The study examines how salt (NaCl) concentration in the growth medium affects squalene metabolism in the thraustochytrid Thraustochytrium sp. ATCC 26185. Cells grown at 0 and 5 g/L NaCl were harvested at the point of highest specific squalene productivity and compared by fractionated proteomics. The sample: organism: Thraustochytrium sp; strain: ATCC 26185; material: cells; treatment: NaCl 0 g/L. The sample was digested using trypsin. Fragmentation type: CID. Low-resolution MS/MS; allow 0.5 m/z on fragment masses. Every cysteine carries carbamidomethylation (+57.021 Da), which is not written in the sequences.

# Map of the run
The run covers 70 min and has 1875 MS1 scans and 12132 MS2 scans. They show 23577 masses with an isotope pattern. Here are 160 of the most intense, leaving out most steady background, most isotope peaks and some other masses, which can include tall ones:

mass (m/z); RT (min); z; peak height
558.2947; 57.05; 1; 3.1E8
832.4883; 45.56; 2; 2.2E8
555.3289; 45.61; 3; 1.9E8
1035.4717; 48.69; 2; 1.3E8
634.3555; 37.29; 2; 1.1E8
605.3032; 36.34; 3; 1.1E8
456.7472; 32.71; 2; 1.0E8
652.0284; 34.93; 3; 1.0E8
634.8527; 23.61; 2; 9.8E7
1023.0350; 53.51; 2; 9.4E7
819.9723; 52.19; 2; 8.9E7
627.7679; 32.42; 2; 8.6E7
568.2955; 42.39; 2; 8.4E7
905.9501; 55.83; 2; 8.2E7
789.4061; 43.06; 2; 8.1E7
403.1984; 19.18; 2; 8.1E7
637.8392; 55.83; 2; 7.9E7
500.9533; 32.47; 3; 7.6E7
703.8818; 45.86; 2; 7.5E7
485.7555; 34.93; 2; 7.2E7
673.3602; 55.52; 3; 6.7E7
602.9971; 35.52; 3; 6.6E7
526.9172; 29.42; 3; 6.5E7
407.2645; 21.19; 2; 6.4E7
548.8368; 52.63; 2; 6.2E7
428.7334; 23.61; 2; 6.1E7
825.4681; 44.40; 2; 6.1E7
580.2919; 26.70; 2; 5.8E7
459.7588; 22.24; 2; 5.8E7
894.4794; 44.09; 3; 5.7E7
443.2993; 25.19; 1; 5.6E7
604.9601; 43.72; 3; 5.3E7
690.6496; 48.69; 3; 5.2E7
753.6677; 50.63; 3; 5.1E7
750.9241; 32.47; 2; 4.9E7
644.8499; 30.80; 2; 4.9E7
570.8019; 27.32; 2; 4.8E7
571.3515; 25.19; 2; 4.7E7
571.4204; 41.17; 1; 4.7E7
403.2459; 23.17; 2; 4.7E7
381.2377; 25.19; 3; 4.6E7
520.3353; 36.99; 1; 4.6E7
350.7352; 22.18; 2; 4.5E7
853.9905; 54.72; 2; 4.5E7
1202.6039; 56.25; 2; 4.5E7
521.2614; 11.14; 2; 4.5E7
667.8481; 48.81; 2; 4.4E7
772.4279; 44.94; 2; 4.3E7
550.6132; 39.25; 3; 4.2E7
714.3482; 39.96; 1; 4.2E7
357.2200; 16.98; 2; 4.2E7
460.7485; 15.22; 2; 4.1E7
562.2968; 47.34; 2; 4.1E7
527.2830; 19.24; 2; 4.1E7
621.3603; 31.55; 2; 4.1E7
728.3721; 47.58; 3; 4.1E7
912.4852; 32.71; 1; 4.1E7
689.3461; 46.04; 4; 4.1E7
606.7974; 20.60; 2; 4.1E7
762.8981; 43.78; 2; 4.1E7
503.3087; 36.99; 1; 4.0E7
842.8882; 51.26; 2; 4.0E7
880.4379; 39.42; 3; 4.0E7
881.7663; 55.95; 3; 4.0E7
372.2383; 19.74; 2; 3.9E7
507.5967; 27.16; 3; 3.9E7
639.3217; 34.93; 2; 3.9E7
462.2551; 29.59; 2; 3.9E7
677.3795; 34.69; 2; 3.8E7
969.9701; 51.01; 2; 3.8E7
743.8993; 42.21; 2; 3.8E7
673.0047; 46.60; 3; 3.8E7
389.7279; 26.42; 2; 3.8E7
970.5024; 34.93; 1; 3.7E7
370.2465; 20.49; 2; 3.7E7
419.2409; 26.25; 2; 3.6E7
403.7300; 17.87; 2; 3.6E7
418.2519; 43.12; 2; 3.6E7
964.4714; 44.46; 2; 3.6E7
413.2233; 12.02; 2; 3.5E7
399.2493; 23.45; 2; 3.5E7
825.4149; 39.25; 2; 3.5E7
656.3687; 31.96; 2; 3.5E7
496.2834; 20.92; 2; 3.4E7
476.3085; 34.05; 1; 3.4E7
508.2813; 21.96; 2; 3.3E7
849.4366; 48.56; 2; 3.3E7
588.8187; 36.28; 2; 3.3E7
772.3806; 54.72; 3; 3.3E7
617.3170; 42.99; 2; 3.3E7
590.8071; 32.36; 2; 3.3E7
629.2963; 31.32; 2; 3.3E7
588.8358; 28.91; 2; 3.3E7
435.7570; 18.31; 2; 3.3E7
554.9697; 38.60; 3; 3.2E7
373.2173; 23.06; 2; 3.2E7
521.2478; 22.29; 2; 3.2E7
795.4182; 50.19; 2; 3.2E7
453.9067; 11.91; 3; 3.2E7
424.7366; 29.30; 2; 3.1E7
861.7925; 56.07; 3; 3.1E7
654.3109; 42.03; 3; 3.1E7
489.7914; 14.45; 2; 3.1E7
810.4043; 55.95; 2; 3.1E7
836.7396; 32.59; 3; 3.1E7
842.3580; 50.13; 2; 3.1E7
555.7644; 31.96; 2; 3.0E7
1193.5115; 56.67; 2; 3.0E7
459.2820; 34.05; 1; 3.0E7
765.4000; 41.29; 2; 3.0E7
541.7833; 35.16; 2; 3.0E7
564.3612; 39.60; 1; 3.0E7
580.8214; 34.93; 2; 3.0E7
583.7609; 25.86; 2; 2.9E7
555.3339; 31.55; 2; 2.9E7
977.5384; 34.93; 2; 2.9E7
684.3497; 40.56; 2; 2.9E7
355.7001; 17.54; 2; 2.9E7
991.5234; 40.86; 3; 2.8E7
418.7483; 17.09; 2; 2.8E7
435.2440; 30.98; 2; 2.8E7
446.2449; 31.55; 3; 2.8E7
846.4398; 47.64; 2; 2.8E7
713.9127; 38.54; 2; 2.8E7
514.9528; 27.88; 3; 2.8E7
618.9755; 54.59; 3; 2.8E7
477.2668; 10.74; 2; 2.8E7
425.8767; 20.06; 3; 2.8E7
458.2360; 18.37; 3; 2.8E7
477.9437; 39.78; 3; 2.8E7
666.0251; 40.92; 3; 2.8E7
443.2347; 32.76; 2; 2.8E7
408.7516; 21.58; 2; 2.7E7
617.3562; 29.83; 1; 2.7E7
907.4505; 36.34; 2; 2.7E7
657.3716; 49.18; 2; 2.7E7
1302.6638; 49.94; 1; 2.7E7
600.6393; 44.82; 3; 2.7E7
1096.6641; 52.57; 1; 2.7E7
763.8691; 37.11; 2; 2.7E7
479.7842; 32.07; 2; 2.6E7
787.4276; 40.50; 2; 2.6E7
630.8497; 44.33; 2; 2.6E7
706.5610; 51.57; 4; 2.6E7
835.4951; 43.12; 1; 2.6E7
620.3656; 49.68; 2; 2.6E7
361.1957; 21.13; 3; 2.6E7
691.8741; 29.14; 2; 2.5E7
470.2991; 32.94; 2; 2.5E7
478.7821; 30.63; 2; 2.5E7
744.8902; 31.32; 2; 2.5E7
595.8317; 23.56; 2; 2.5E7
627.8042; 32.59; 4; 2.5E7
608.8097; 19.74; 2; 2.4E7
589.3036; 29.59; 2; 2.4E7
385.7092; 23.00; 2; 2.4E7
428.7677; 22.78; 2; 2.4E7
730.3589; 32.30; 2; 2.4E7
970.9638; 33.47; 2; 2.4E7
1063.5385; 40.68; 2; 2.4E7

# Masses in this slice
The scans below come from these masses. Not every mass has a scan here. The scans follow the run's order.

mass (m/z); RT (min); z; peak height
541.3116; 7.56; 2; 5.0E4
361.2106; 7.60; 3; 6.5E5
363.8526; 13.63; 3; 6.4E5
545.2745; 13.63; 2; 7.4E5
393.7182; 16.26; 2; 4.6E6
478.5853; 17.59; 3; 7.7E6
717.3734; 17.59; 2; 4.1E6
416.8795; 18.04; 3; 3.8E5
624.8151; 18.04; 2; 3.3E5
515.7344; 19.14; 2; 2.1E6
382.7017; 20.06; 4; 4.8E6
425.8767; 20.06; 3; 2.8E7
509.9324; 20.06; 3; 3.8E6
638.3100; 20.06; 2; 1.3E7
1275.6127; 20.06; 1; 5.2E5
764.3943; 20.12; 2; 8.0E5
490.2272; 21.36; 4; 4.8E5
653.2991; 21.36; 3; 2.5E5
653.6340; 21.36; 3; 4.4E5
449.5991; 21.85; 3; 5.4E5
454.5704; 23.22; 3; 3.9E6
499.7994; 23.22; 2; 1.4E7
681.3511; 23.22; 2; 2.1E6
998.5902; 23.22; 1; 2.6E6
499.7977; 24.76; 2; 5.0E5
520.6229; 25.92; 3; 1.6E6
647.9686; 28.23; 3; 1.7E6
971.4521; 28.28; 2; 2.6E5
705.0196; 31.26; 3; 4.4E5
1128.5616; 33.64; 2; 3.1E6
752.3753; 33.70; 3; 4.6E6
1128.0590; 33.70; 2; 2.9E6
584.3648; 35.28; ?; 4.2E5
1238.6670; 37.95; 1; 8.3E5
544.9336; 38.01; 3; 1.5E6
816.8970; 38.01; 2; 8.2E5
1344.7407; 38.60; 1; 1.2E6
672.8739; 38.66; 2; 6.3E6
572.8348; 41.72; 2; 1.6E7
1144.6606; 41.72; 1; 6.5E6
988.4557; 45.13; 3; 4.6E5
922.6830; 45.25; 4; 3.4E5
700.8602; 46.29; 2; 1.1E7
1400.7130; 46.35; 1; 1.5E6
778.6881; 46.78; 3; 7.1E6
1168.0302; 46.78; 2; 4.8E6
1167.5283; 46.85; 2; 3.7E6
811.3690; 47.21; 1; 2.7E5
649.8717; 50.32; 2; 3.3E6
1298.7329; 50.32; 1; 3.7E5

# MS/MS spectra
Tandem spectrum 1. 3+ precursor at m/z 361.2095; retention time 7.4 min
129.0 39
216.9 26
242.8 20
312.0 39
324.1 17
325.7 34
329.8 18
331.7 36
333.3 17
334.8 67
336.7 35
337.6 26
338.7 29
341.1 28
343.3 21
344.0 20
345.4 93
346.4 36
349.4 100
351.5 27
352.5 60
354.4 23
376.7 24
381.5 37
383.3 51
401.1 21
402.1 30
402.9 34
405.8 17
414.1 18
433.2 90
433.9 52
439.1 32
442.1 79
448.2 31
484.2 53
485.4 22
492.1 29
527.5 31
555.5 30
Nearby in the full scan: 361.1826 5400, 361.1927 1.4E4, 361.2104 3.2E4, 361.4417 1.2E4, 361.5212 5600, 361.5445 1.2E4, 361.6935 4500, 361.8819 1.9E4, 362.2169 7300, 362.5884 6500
Call: AKDVLATAHR
Certainty: confident
Assigned peaks:
442.1: y8²⁺
334.8: y6²⁺
484.2: y4
383.3: y3
312.0: y2
527.5: b5
555.5: y5
485.4: y4+i
242.8: y4²⁺
414.1: b4

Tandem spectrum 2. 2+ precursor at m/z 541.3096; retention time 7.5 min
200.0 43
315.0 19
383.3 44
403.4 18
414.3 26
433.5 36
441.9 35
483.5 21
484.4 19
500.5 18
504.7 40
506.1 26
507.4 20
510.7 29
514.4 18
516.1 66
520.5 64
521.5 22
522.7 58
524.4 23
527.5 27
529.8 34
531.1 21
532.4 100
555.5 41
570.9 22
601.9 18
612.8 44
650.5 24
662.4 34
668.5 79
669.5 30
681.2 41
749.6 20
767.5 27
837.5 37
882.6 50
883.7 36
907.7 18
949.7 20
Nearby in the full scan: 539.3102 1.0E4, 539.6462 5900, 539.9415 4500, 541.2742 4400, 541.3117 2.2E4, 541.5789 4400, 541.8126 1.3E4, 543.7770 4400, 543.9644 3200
Same neutral mass as scan 1, at another charge and at about the same time. The peaks in common include scan 1's b4, b5, y3, y4, y5 and y8²⁺.
Call: AKDVLATAHR
Certainty: confident
Assigned peaks:
532.4: parent-H2O²⁺
668.5: y6
882.6: y8
383.3: y3
555.5: y5
883.7: y8+i
441.9: y8²⁺
669.5: y6+i
767.5: y7
527.5: b5
506.1: y9²⁺
414.3: b4
650.5: y6-H2O
749.6: y7-H2O
484.4: y4
907.7: b9

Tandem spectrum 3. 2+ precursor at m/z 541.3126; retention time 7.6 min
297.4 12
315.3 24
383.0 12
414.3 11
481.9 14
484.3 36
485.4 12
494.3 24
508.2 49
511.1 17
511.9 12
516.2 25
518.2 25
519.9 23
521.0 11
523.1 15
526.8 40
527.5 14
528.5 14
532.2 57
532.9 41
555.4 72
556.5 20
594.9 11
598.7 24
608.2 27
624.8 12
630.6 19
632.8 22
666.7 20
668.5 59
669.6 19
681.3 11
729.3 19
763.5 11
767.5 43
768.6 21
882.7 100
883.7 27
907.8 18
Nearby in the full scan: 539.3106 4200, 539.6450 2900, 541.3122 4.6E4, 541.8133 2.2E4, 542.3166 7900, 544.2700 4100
The same neutral mass as scan 1, at another charge and at about the same time. Recurring here: that scan's b4, b5, y4 and y5.
Call: AKDVLATAHR
Certainty: confident
Assigned peaks:
882.7: y8
555.4: y5
668.5: y6
532.2: parent-H2O²⁺
767.5: y7
484.3: y4
883.7: y8+i
315.3: b3
598.7: b6
768.6: y7+i
556.5: y5+i
669.6: y6+i
907.8: b9
527.5: b5
297.4: b3-H2O
485.4: y4+i
414.3: b4

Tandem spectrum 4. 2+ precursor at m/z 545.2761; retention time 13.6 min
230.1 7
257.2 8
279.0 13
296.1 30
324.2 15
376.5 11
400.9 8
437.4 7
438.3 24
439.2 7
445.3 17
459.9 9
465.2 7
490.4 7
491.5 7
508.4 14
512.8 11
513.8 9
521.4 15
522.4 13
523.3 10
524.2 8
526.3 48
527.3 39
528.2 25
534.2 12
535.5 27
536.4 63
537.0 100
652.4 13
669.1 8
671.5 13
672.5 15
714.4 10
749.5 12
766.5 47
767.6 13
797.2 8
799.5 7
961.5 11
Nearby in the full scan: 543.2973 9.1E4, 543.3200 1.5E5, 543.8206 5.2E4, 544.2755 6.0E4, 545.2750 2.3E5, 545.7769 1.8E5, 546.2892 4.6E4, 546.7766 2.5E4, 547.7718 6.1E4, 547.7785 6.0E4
Call: CYNLYTKK
Certainty: fairly confident
Assigned peaks:
536.4: parent-H2O²⁺
766.5: y6
296.1: a2
438.3: b3
324.2: b2
521.4: y4-H2O
767.6: y6+i
652.4: y5
749.5: y6-NH3
534.2: b4-NH3
376.5: y3
714.4: b5
797.2: b6-H2O
257.2: y2-H2O
465.2: y7²⁺
439.2: b3+i

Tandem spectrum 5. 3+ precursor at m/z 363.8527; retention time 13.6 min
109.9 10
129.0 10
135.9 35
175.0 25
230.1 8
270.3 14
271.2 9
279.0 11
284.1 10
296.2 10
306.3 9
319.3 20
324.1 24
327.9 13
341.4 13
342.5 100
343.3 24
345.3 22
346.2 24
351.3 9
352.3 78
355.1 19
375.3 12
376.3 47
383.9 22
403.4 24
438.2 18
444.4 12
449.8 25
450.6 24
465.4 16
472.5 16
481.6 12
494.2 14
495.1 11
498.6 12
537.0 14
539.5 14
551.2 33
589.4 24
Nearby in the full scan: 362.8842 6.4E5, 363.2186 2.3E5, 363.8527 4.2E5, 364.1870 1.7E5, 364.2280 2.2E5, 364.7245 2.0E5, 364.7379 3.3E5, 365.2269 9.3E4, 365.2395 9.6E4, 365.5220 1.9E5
The same neutral mass as scan 4, in a different charge state and at about the same time. Recurring here: that scan's b2, b3, y3 and y7²⁺.
Call: CYNLYTKK
Certainty: confident
Assigned peaks:
376.3: y3
551.2: b4
324.1: b2
383.9: y6²⁺
438.2: b3
465.4: y7²⁺
472.5: b7²⁺
270.3: y4²⁺
296.2: a2

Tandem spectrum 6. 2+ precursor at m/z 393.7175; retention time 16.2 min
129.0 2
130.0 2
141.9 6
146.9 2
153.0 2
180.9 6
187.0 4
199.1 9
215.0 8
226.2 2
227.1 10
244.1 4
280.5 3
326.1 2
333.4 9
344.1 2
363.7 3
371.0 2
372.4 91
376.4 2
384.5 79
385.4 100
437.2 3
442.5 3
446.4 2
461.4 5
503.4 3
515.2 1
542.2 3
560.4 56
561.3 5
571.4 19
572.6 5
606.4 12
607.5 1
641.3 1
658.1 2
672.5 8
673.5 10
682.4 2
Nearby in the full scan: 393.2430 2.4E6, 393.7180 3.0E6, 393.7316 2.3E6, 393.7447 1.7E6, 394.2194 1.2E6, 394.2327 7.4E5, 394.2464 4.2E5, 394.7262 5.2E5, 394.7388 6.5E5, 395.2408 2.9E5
Call: unassigned

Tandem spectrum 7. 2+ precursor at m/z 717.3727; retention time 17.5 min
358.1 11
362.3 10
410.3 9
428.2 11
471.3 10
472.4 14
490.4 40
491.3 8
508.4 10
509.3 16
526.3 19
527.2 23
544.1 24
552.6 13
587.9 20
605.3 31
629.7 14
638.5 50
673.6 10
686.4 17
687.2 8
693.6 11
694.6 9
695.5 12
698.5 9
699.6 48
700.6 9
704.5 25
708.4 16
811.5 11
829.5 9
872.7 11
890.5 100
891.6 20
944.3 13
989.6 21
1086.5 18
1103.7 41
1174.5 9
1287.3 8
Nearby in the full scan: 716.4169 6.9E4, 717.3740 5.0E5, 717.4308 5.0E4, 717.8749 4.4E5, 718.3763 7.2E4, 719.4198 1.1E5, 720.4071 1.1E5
Call: SATANVWVDKNTK
Certainty: confident
Assigned peaks:
890.5: y7
638.5: y11²⁺
1103.7: y9
490.4: y4
605.3: y5
704.5: y6
527.2: b6-NH3
989.6: y8
891.6: y7+i
587.9: y10²⁺
526.3: b6-H2O
686.4: y6-H2O
708.4: parent-H2O²⁺
472.4: y4-H2O
811.5: b8-H2O
428.2: b5-NH3
362.3: y3
829.5: b8
491.3: y4+i

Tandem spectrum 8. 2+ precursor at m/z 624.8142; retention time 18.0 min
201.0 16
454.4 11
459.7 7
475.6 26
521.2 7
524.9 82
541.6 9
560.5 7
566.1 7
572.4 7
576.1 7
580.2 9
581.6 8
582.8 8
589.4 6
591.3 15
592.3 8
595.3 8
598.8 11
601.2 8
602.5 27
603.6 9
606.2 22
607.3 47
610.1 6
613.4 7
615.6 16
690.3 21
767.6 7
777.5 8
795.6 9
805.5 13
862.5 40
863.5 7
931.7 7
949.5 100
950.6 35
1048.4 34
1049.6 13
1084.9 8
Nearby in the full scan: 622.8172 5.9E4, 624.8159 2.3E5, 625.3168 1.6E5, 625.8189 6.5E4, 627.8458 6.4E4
Call: SLVSGDVHGSYK
Certainty: confident
Assigned peaks:
949.5: y9
524.9: y10²⁺
862.5: y8
950.6: y9+i
1048.4: y10
475.6: y9²⁺
690.3: y6
201.0: b2
591.3: y5
805.5: y7
454.4: y4
795.6: b8
777.5: b8-H2O
581.6: y11²⁺
863.5: y8+i
931.7: y9-H2O
572.4: y11-H2O²⁺
767.6: a8

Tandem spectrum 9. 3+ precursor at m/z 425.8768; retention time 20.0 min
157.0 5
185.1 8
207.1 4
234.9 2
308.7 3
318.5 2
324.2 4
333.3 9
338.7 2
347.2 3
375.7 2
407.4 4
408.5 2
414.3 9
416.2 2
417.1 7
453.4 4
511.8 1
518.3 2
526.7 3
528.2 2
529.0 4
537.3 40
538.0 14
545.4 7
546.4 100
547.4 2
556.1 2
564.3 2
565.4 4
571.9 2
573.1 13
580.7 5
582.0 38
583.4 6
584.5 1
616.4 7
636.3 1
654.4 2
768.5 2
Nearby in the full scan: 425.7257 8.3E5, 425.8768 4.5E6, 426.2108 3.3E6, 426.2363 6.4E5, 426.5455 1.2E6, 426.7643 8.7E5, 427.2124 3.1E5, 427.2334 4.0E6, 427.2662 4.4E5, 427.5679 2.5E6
Call: LAWHNAGTYDK
Certainty: confident
Assigned peaks:
546.4: y9²⁺
537.3: y9-H2O²⁺
582.0: y10²⁺
573.1: y10-H2O²⁺
185.1: b2
583.4: y5
453.4: y8²⁺
347.2: b6²⁺
654.4: y6
584.5: y5+i

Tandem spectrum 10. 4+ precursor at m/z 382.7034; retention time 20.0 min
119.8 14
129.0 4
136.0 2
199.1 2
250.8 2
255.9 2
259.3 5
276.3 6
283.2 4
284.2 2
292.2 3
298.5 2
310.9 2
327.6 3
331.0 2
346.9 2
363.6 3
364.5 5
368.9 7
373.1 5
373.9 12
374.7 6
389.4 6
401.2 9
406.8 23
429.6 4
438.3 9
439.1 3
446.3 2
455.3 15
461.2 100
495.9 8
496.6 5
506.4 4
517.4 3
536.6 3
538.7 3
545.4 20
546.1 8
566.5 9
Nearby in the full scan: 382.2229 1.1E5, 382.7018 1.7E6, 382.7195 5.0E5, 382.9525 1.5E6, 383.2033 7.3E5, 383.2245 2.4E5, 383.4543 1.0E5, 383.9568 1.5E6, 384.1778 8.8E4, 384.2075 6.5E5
Call: FYKVDENDKITR
Certainty: confident
Assigned peaks:
461.2: y11³⁺
406.8: y10³⁺
545.4: y9²⁺
373.9: y6²⁺
438.3: y7²⁺
495.9: y8²⁺
276.3: y2
389.4: y3
506.4: b8²⁺
283.2: a2
517.4: y4

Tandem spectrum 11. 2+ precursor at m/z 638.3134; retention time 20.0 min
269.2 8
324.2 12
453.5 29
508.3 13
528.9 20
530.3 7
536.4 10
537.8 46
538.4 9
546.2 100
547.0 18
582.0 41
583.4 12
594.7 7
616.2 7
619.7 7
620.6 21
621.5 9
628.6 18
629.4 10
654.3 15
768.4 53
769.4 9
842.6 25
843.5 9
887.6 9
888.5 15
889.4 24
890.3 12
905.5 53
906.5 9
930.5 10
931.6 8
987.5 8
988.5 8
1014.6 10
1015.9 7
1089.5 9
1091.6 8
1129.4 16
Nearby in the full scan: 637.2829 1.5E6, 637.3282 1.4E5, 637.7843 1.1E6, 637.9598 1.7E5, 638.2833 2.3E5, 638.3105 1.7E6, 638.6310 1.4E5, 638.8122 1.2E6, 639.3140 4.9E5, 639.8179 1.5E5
The same neutral mass as scan 9, at another charge and at about the same time. Recurring here: that scan's y5, y6, y8²⁺, y9²⁺ and y10²⁺.
Call: LAWHNAGTYDK
Certainty: confident
Assigned peaks:
546.2: y9²⁺
905.5: y8
768.4: y7
582.0: y10²⁺
453.5: y8²⁺
1129.4: b10
888.5: y8-NH3
654.3: y6
508.3: b4 or y4-H2O
583.4: y5
1014.6: b9
769.4: y7+i
906.5: y8+i
1091.6: y9

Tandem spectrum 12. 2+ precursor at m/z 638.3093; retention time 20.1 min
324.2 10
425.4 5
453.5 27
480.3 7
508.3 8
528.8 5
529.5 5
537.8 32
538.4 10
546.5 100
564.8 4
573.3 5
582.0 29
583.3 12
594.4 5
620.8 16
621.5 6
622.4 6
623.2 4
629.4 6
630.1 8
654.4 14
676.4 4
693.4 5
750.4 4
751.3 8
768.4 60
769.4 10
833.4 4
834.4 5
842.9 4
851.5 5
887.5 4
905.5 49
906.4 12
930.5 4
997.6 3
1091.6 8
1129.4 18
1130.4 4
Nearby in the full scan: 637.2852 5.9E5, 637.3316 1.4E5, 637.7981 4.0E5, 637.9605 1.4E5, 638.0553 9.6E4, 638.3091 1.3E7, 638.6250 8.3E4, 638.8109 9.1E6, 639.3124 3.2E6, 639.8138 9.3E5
The same neutral mass as scan 9, in a different charge state and at about the same time. The peaks in common include that scan's y5, y6, y8²⁺, y9²⁺ and y10²⁺.
Call: LAWHNAGTYDK
Certainty: confident
Assigned peaks:
546.5: y9²⁺
768.4: y7
905.5: y8
582.0: y10²⁺
453.5: y8²⁺
1129.4: b10
654.4: y6
906.4: y8+i
583.3: y5
769.4: y7+i
1091.6: y9
480.3: a4
629.4: parent-H2O²⁺
594.4: a5
693.4: b6
834.4: b8-NH3
851.5: b8
833.4: b8-H2O
1130.4: b10+i
676.4: b6-NH3
887.5: y8-H2O
997.6: b9-NH3

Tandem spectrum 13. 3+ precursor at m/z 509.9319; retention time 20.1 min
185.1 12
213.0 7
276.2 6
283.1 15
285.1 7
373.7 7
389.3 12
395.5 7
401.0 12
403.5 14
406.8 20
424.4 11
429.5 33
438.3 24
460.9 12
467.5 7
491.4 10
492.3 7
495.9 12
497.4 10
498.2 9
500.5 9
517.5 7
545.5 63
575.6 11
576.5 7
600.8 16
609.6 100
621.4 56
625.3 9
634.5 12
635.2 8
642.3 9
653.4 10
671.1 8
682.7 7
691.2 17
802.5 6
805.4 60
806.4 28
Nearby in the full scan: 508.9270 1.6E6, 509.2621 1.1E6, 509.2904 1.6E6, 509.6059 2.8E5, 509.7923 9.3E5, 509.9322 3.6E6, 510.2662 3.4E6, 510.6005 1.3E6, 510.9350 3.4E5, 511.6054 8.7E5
The same neutral mass as scan 10, in a different charge state and at about the same time. Shared peaks include that scan's y2, y3, y4, y6²⁺, y7²⁺, y8²⁺, y9²⁺ and y10³⁺.
Call: FYKVDENDKITR
Certainty: confident
Assigned peaks:
609.6: y10²⁺
545.5: y9²⁺
429.5: y7-H2O²⁺
438.3: y7²⁺
406.8: y10³⁺
691.2: y11²⁺
283.1: a2
495.9: y8²⁺
389.3: y3
653.4: b5
497.4: b8-H2O²⁺
625.3: a5
635.2: b5-H2O
373.7: y6²⁺
517.5: y4
276.2: y2

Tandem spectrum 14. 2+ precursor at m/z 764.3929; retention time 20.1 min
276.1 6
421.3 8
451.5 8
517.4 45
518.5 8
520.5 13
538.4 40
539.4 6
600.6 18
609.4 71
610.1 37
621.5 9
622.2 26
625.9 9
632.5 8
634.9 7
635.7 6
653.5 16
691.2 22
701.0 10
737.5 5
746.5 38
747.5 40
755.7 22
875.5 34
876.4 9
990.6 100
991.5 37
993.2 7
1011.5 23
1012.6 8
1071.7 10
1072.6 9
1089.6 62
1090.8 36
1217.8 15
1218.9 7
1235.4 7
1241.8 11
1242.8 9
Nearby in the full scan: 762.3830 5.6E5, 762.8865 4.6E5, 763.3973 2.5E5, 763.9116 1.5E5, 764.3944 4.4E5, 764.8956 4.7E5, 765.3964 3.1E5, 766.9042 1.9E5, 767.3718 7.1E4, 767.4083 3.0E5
Same neutral mass as scan 13, at another charge and at about the same time. Recurring here: scan 13's b5, y2, y4, y10²⁺ and y11²⁺.
Call: FYKVDENDKITR
Certainty: confident
Assigned peaks:
990.6: y8
609.4: y10²⁺
1089.6: y9
517.4: y4
538.4: b4
746.5: y6
991.5: y8+i
1090.8: y9+i
875.5: y7
1011.5: b8
755.7: parent-H2O²⁺
691.2: y11²⁺
600.6: y10-H2O²⁺
653.5: b5
1217.8: y10
520.5: b4-H2O
1071.7: y9-H2O
876.4: y7+i
632.5: y5
518.5: y4+i
421.3: b3-H2O
1012.6: b8+i
1218.9: y10+i
539.4: b4+i
276.1: y2

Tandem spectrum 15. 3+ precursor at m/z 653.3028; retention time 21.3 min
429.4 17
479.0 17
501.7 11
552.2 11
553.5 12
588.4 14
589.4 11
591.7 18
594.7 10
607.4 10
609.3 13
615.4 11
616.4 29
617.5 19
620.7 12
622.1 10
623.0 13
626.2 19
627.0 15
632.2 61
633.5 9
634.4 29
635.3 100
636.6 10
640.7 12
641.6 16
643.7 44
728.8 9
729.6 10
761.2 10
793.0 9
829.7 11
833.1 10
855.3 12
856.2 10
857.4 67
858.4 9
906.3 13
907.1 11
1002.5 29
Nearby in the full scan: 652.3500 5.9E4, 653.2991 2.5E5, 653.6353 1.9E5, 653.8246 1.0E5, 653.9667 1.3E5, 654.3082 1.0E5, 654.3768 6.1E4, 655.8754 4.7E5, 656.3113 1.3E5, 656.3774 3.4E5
Call: GENHSSDQFVGAINHAM[Oxidation]K
Certainty: confident
Assigned peaks:
857.4: y8
616.4: y5 or y11²⁺
1002.5: b9
429.4: y8²⁺
906.3: b17²⁺
855.3: b8
553.5: y15³⁺
552.2: y10²⁺
829.7: y15²⁺
615.4: b12²⁺
761.2: y14²⁺
833.1: b16²⁺
728.8: b14²⁺
858.4: y8+i

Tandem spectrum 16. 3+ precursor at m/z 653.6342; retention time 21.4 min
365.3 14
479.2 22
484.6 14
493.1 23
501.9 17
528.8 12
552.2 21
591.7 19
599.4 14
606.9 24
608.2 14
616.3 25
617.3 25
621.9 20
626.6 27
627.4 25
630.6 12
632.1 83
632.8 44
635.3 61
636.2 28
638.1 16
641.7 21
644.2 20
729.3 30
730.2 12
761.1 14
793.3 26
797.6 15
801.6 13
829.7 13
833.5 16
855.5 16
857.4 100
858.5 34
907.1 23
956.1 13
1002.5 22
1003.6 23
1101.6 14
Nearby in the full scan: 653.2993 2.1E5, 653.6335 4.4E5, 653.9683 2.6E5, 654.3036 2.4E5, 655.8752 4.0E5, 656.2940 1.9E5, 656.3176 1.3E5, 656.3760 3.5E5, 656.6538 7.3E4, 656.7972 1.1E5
Call: GENHSSDQFVGAINHAM[Oxidation]K with an M+1 precursor
Certainty: leaning
Lower-ranked matches: GENHSSDQFVGAIN[Deamidated]HAM[Oxidation]K, doubtful; GEN[Deamidated]HSSDQFVGAINHAM[Oxidation]K, doubtful
The extra dalton could be deamidation or an isotope peak.
Assigned peaks for the leading candidate:
857.4: y8
858.5: y8+i
729.3: y6
616.3: y5 or y11²⁺
1002.5: b9
552.2: y10²⁺
797.6: b15²⁺
365.3: y3 or y6²⁺
1101.6: b10
761.1: y14²⁺
829.7: y15²⁺
730.2: y6+i

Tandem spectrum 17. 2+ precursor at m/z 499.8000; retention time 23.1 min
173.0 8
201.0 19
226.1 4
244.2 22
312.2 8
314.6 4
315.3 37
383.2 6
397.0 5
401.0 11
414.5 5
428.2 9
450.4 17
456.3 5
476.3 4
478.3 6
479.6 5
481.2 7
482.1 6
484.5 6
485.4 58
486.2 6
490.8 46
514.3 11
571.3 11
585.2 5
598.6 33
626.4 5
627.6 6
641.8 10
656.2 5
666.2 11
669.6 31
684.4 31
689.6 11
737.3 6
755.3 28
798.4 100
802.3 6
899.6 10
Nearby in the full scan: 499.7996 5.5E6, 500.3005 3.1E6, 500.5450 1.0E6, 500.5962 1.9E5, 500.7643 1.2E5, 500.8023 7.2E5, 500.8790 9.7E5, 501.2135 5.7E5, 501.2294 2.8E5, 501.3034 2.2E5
Call: VTEAIGLAPK
Certainty: confident
Assigned peaks:
798.4: y8
485.4: y5
490.8: parent-H2O²⁺
315.3: y3
598.6: y6
684.4: b7
669.6: y7
755.3: b8
244.2: y2
201.0: b2
450.4: y9²⁺
514.3: b5
401.0: b4
571.3: b6
899.6: y9
428.2: y4
312.2: b3-H2O
737.3: b8-H2O
383.2: b4-H2O
226.1: y2-H2O

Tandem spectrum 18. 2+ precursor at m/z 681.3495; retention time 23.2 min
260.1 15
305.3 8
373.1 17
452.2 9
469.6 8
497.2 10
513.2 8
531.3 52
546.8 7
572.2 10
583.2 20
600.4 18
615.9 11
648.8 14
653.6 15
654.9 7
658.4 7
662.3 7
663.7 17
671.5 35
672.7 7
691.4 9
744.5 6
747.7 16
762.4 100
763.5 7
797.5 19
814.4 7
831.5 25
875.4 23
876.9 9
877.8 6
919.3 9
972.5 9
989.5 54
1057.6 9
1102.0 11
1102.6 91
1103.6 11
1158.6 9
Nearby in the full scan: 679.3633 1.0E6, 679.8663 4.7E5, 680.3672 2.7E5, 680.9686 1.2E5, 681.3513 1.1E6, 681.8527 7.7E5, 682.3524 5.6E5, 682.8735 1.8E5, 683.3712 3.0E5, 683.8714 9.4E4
Call: MKLNIACPETGK
Certainty: confident
Assigned peaks:
762.4: y7
1102.6: y10
989.5: y9
531.3: y5
671.5: b6
831.5: b7
875.4: y8
600.4: b5
373.1: b3
260.1: b2
615.9: y11²⁺
1103.6: y10+i
1158.6: b10
691.4: y6
972.5: y9-NH3
1057.6: b9
305.3: y3
513.2: y5-H2O
814.4: b7-NH3
672.7: b6+i
763.5: y7+i
744.5: y7-H2O

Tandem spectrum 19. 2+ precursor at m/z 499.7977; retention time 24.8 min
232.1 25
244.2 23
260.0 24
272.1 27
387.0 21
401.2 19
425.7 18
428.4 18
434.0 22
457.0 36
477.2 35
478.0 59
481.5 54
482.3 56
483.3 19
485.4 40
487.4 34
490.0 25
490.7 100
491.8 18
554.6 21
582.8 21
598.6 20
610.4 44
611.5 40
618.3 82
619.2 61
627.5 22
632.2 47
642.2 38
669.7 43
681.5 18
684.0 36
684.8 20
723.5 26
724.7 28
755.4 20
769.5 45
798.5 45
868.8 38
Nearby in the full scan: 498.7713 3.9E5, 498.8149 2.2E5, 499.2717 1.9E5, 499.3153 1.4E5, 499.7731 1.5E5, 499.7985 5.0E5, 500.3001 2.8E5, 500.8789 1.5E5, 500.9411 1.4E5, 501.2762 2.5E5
Same precursor as scan 17, but 2 min later. Shared peaks include scan 17's b4, b8, y2, y4, y5, y6, y7 and y8.
Call: VTEAIGLAPK
Certainty: confident
Assigned peaks:
490.7: parent-H2O²⁺
798.5: y8
669.7: y7
485.4: y5
244.2: y2
755.4: b8
598.6: y6
401.2: b4
428.4: y4

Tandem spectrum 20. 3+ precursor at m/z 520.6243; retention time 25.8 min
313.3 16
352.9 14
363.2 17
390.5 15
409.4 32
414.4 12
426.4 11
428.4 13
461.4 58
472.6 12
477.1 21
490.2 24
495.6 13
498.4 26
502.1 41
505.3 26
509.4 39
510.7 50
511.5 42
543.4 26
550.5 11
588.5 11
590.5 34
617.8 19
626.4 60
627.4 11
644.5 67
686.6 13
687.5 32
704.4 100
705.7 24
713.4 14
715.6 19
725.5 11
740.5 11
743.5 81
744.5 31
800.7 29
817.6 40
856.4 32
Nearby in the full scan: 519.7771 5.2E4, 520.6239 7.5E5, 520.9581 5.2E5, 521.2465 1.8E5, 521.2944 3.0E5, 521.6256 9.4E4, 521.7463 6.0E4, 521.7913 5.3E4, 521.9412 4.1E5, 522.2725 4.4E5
Call: RGSIETVLNEASKR
Certainty: confident
Assigned peaks:
704.4: y6
743.5: b7
644.5: b6
626.4: b6-H2O
461.4: y4
817.6: y7
509.4: y9²⁺
590.5: y5
409.4: y7²⁺
744.5: b7+i
543.4: b5
390.5: y3
352.9: y6²⁺
414.4: b4
550.5: b10²⁺

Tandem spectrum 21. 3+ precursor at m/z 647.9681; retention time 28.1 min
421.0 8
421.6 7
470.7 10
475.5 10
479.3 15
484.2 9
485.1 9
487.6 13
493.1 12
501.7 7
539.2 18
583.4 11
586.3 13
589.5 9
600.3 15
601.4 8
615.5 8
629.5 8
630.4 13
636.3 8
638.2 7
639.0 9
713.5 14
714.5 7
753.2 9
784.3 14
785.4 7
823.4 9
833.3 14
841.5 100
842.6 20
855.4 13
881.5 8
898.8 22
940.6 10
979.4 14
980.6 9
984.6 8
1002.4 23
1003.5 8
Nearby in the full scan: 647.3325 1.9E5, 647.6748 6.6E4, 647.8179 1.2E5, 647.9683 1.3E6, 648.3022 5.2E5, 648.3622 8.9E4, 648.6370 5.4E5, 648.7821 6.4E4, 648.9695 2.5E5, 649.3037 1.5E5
Compared with scan 15, this peptide measures about 16.00 Da lighter. Shared peaks include that scan's b8, b9, b12²⁺ and b16²⁺. Moved by the same mass, divided by the ion's charge: scan 15's y8 to 841.5, y14²⁺ to 753.2.
Call: GENHSSDQFVGAINHAMK
Certainty: confident
Assigned peaks:
841.5: y8
1002.4: b9
842.6: y8+i
600.3: y5
784.3: y7
713.5: y6
833.3: b16²⁺
855.4: b8
586.3: y16³⁺
470.7: y9²⁺
940.6: y9
753.2: y14²⁺
1003.5: b9+i
615.5: b12²⁺
785.4: y7+i
714.5: y6+i
501.7: b9²⁺

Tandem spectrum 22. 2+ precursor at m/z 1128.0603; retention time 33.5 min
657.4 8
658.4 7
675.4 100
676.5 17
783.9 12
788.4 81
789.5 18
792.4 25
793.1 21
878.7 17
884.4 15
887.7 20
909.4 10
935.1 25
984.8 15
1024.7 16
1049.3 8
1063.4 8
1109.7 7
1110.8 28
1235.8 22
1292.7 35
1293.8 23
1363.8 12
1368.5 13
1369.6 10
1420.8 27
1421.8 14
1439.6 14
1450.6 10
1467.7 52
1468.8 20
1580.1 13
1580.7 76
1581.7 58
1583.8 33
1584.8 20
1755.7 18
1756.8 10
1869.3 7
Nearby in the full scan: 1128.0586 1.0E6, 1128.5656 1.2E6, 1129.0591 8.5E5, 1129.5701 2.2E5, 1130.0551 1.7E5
Call: SAEVIGDYGAGPNHVLPTSGSAR
Certainty: confident
Assigned peaks:
675.4: y7
788.4: y8
1580.7: b16
1581.7: b16+i
1467.7: b15
1292.7: y13
1583.8: y16
1420.8: y15
792.4: y16²⁺
935.1: y19²⁺
1293.8: y13+i
1235.8: y12
1584.8: y16+i
887.7: y9
1468.8: b15+i
789.5: y8+i
1755.7: y18
676.5: y7+i
878.7: y18²⁺
1024.7: y10
984.8: y20²⁺
1439.6: a15
1421.8: y15+i
1368.5: b14
1363.8: y14
1756.8: y18+i
1369.6: b14+i
1450.6: b15-NH3
657.4: y7-H2O
1049.3: y21²⁺

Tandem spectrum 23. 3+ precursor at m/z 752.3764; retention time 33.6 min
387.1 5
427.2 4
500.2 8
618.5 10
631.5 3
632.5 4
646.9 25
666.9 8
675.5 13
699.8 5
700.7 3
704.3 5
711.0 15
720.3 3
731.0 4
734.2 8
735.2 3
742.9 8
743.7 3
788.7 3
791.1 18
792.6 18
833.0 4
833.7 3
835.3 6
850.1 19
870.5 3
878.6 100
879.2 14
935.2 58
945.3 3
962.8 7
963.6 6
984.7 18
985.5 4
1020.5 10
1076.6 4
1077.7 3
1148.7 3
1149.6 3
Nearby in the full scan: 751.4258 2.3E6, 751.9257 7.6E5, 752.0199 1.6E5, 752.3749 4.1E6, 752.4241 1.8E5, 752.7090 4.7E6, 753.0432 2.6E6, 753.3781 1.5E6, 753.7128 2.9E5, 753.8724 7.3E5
Same neutral mass as scan 22, in a different charge state and at about the same time. Recurring here: that scan's y7, y16²⁺, y18²⁺, y19²⁺ and y20²⁺.
Call: SAEVIGDYGAGPNHVLPTSGSAR
Certainty: fairly confident
Assigned peaks:
878.6: y18²⁺
935.2: y19²⁺
646.9: y13²⁺
850.1: y17²⁺
791.1: b16²⁺
792.6: y16²⁺
984.7: y20²⁺
711.0: y15²⁺
675.5: y7
1020.5: b11
618.5: y12²⁺
500.2: b5
734.2: b15²⁺
835.3: b8
387.1: b4
870.5: y9-NH3

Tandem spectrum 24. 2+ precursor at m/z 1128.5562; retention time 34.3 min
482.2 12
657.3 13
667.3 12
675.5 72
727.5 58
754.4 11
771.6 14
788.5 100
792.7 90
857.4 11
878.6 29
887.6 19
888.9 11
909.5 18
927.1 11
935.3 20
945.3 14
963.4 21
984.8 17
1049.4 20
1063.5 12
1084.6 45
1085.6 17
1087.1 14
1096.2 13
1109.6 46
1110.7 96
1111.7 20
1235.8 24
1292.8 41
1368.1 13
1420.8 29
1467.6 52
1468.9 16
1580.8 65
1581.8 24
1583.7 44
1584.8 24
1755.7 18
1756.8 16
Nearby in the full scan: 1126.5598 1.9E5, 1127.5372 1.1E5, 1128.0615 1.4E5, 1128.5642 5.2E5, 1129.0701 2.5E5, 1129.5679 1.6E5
Call: SAEVIGDYGAGPNHVLPTSGSAR with an M+1 precursor
Certainty: confident
Assigned peaks:
788.5: y8
792.7: y16²⁺
675.5: y7
1580.8: b16
1084.6: y22²⁺
1583.7: y16
1292.8: y13
878.6: y18²⁺
1420.8: y15
1235.8: y12
1581.8: b16+i
1584.8: y16+i
1049.4: y21²⁺
935.3: y19²⁺
887.6: y9
984.8: y20²⁺
771.6: y8-NH3

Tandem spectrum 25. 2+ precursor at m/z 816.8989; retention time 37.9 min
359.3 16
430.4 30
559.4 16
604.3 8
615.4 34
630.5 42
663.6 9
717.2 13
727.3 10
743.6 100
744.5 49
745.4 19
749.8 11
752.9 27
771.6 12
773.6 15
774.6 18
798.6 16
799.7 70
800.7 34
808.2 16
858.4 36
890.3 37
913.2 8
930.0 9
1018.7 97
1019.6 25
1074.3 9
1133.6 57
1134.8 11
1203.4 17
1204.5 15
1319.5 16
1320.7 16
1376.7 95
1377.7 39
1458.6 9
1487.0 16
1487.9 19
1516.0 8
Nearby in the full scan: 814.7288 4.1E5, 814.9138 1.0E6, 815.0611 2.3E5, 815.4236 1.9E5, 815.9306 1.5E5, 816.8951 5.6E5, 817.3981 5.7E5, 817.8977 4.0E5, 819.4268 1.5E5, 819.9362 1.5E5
Call: KQGWDCDLAEAALR
Certainty: confident
Assigned peaks:
743.6: y7
1018.7: y9
1376.7: y12
1133.6: y10
744.5: y7+i
630.5: y6
1377.7: y12+i
890.3: b7
858.4: y8
615.4: b5
430.4: y4
752.9: y13²⁺
1019.6: y9+i
1203.4: b10
559.4: y5
359.3: y3
1319.5: y11
808.2: parent-H2O²⁺
1320.7: y11+i
1204.5: b10+i
1134.8: y10+i
1074.3: b9
1458.6: b13

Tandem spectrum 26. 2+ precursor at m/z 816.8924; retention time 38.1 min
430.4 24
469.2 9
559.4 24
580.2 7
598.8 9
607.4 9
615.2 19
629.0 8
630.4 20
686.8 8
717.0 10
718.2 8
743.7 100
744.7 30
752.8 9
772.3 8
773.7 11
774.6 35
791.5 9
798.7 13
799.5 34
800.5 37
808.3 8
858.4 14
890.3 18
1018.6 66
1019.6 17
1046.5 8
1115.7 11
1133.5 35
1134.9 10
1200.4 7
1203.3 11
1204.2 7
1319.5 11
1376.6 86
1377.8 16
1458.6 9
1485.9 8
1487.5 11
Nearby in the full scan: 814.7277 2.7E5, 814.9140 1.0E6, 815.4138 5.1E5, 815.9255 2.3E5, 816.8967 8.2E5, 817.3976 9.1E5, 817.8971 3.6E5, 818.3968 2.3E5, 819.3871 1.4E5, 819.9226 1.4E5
Same precursor as scan 25 and at about the same time. The peaks in common include that scan's y6, y7, y8, y9, y10, y11, y12 and y13²⁺.
Call: KQGWDCDLAEAALR
Certainty: confident
Assigned peaks:
743.7: y7
1376.6: y12
1018.6: y9
1133.5: y10
744.7: y7+i
559.4: y5
430.4: y4
630.4: y6
615.2: b5
890.3: b7
1019.6: y9+i
1377.8: y12+i
858.4: y8
1319.5: y11
1115.7: y10-H2O
1203.3: b10
1458.6: b13
752.8: y13²⁺
1046.5: a9
1204.2: b10+i

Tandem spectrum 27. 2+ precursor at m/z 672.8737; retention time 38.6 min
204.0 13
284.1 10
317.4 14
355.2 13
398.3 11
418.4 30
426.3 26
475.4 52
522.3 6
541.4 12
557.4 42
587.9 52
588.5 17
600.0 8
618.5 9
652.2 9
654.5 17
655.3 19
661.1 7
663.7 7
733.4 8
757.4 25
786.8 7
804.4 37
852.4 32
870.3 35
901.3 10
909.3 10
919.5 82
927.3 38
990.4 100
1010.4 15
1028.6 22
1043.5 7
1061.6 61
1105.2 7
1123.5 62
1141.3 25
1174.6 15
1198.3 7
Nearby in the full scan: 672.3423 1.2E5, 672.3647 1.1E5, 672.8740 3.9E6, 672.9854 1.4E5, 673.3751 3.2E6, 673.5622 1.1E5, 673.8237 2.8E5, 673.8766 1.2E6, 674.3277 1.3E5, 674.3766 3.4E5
Call: GILAADESIGTIGK
Certainty: confident
Assigned peaks:
990.4: y10
919.5: y9
1123.5: b12-H2O
1061.6: y11
587.9: y12²⁺
475.4: y5
927.3: b10
804.4: y8
870.3: b9
852.4: b9-H2O
418.4: y4
426.3: b5
757.4: b8
1028.6: b11
588.5: y6
1174.6: y12
1010.4: b11-H2O
317.4: y3
204.0: y2
355.2: b4
541.4: b6
398.3: a5
909.3: b10-H2O
284.1: b3
652.2: b7-H2O
1043.5: y11-H2O
663.7: parent-H2O²⁺
522.3: y11-H2O²⁺

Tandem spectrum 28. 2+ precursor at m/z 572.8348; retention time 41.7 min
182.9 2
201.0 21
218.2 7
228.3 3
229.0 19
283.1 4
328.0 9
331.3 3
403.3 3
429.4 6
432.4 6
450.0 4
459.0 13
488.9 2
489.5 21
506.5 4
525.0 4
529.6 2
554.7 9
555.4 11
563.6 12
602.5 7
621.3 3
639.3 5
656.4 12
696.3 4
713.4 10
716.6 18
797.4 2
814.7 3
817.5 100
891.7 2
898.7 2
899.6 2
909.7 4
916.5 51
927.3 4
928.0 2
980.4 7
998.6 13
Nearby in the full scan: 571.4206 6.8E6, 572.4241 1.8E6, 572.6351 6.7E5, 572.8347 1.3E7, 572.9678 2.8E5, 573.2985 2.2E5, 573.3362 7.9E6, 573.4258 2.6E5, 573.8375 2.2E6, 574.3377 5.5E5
Call: DLVTNLGTIAK
Certainty: confident
Assigned peaks:
817.5: y8
916.5: y9
489.5: y5
201.0: a2 or y2-NH3
229.0: b2
716.6: y7
459.0: y9²⁺
998.6: b10
563.6: parent-H2O²⁺
656.4: b6
713.4: b7
328.0: b3
602.5: y6
218.2: y2
429.4: b4
432.4: y4
639.3: b6-NH3
696.3: b7-NH3
909.7: b9-H2O
331.3: y3
898.7: y9-H2O
797.4: b8-NH3

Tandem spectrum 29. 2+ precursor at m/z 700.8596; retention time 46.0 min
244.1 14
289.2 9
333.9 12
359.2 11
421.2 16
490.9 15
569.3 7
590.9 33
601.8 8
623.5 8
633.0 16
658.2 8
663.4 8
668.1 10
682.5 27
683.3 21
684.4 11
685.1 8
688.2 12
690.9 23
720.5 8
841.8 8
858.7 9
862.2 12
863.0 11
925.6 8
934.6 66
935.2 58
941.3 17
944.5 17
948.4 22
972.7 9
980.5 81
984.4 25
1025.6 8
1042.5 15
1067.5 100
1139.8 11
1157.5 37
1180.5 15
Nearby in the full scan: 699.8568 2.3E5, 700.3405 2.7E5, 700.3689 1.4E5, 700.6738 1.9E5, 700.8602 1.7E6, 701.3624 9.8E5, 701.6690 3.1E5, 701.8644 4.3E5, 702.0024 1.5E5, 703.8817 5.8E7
Call: GYISPYFLTDPK
Certainty: confident
Assigned peaks:
1067.5: y9
980.5: y8
1157.5: b10
590.9: y10²⁺
941.3: b8
421.2: b4
1180.5: y10
1042.5: b9
490.9: y8²⁺
244.1: y2
333.9: b3
359.2: y3
663.4: y11-H2O²⁺ or b6-H2O
720.5: y6

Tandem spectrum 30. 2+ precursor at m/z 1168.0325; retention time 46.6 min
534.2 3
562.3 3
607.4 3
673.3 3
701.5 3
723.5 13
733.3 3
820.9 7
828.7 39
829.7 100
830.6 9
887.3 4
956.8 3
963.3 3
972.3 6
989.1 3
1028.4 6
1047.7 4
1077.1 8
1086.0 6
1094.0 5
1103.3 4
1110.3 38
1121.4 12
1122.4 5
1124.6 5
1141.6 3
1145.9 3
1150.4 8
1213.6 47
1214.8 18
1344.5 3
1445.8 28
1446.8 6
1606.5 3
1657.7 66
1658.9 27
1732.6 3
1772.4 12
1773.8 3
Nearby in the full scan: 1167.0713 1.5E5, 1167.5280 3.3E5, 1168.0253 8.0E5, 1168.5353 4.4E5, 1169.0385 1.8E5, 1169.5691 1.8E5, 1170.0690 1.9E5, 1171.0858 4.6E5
Call: DYLGIDPDTMPCKPETYRY with an M+1 precursor
Certainty: confident
Assigned peaks:
829.7: y13²⁺
1657.7: y13
1213.6: y9
1110.3: y18²⁺
1445.8: y11
1658.9: y13+i
1214.8: y9+i
723.5: y11²⁺
1121.4: b10
1077.1: b18²⁺
1446.8: y11+i
1122.4: b10+i
534.2: a5
1732.6: b15
607.4: y9²⁺
1344.5: y10
562.3: b5

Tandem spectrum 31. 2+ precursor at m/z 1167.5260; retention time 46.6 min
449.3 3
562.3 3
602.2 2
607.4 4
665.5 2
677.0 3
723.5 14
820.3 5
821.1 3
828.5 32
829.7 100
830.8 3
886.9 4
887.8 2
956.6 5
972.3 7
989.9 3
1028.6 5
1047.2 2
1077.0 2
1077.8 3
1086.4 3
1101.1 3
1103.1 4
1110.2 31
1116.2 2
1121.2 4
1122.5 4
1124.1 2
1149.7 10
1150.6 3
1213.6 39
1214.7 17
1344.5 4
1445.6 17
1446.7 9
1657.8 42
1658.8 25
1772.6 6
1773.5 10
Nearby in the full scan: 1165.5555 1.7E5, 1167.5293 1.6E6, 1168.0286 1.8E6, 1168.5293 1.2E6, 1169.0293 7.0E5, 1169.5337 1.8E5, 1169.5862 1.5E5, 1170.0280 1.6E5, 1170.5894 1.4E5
Call: DYLGIDPDTMPCKPETYRY
Certainty: confident
Assigned peaks:
829.7: y13²⁺
1657.8: y13
1213.6: y9
828.5: y6
1110.2: y18²⁺
1658.8: y13+i
1214.7: y9+i
1445.6: y11
723.5: y11²⁺
1446.7: y11+i
820.3: y13-H2O²⁺
956.6: y7
1028.6: y17²⁺
607.4: y9²⁺
886.9: y14²⁺
1344.5: y10
562.3: b5
449.3: b4
1101.1: y18-H2O²⁺
602.2: y4
1077.0: b18²⁺

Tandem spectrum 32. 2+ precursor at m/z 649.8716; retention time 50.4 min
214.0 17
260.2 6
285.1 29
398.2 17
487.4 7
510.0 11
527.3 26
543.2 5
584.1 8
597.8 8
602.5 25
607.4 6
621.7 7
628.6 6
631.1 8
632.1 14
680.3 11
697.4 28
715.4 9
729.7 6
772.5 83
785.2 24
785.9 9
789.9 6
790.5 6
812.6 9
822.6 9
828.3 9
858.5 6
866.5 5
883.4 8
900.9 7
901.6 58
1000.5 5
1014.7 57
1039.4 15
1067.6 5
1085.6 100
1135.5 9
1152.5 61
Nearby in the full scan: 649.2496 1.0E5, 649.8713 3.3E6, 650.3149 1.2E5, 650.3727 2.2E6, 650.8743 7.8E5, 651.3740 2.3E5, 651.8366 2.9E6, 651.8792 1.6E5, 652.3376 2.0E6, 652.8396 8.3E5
Call: NVALEGLDNILK
Certainty: confident
Assigned peaks:
1085.6: y10
772.5: y7
1152.5: b11
901.6: y8
1014.7: y9
285.1: b3
697.4: b7
527.3: b5
602.5: y5
214.0: b2
398.2: b4
1039.4: b10
680.3: b7-NH3
1135.5: b11-NH3
715.4: y6
812.6: b8
883.4: y8-H2O
487.4: y4
260.2: y2
543.2: y10²⁺
1067.6: y10-H2O

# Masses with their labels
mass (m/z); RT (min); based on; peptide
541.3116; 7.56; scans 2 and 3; AKDVLATAHR
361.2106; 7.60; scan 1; AKDVLATAHR
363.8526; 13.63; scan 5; CYNLYTKK
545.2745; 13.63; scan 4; CYNLYTKK
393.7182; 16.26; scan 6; no label
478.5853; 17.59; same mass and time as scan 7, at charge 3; SATANVWVDKNTK
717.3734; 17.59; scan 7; SATANVWVDKNTK
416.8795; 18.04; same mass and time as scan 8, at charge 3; SLVSGDVHGSYK
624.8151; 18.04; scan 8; SLVSGDVHGSYK
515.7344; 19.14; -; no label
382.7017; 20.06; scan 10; FYKVDENDKITR
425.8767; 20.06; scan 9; LAWHNAGTYDK
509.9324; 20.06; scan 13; FYKVDENDKITR
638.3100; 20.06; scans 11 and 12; LAWHNAGTYDK
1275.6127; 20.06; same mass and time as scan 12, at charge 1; LAWHNAGTYDK
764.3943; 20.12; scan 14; FYKVDENDKITR
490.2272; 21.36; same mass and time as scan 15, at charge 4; GENHSSDQFVGAINHAM[Oxidation]K
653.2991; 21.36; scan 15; GENHSSDQFVGAINHAM[Oxidation]K
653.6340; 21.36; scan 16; GENHSSDQFVGAINHAM[Oxidation]K with an M+1 precursor (uncertain)
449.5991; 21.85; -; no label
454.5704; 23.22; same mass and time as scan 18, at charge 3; MKLNIACPETGK
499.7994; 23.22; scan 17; VTEAIGLAPK
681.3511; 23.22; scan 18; MKLNIACPETGK
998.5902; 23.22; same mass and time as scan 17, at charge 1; VTEAIGLAPK
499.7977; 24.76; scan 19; VTEAIGLAPK
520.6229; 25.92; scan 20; RGSIETVLNEASKR
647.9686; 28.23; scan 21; GENHSSDQFVGAINHAMK
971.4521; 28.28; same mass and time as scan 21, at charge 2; GENHSSDQFVGAINHAMK
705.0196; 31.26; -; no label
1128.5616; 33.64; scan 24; SAEVIGDYGAGPNHVLPTSGSAR with an M+1 precursor
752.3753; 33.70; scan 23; SAEVIGDYGAGPNHVLPTSGSAR
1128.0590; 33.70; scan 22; SAEVIGDYGAGPNHVLPTSGSAR
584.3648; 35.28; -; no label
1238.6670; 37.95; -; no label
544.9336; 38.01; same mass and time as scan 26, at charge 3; KQGWDCDLAEAALR
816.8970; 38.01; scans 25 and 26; KQGWDCDLAEAALR
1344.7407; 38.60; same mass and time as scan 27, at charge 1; GILAADESIGTIGK
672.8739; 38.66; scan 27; GILAADESIGTIGK
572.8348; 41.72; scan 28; DLVTNLGTIAK
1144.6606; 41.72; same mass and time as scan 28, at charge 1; DLVTNLGTIAK
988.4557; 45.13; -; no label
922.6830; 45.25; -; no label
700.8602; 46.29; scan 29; GYISPYFLTDPK
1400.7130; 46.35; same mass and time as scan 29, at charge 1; GYISPYFLTDPK
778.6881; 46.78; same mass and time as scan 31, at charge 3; DYLGIDPDTMPCKPETYRY
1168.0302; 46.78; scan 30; DYLGIDPDTMPCKPETYRY with an M+1 precursor
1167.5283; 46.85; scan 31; DYLGIDPDTMPCKPETYRY
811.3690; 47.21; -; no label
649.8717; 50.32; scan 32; NVALEGLDNILK
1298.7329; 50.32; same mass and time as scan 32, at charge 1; NVALEGLDNILK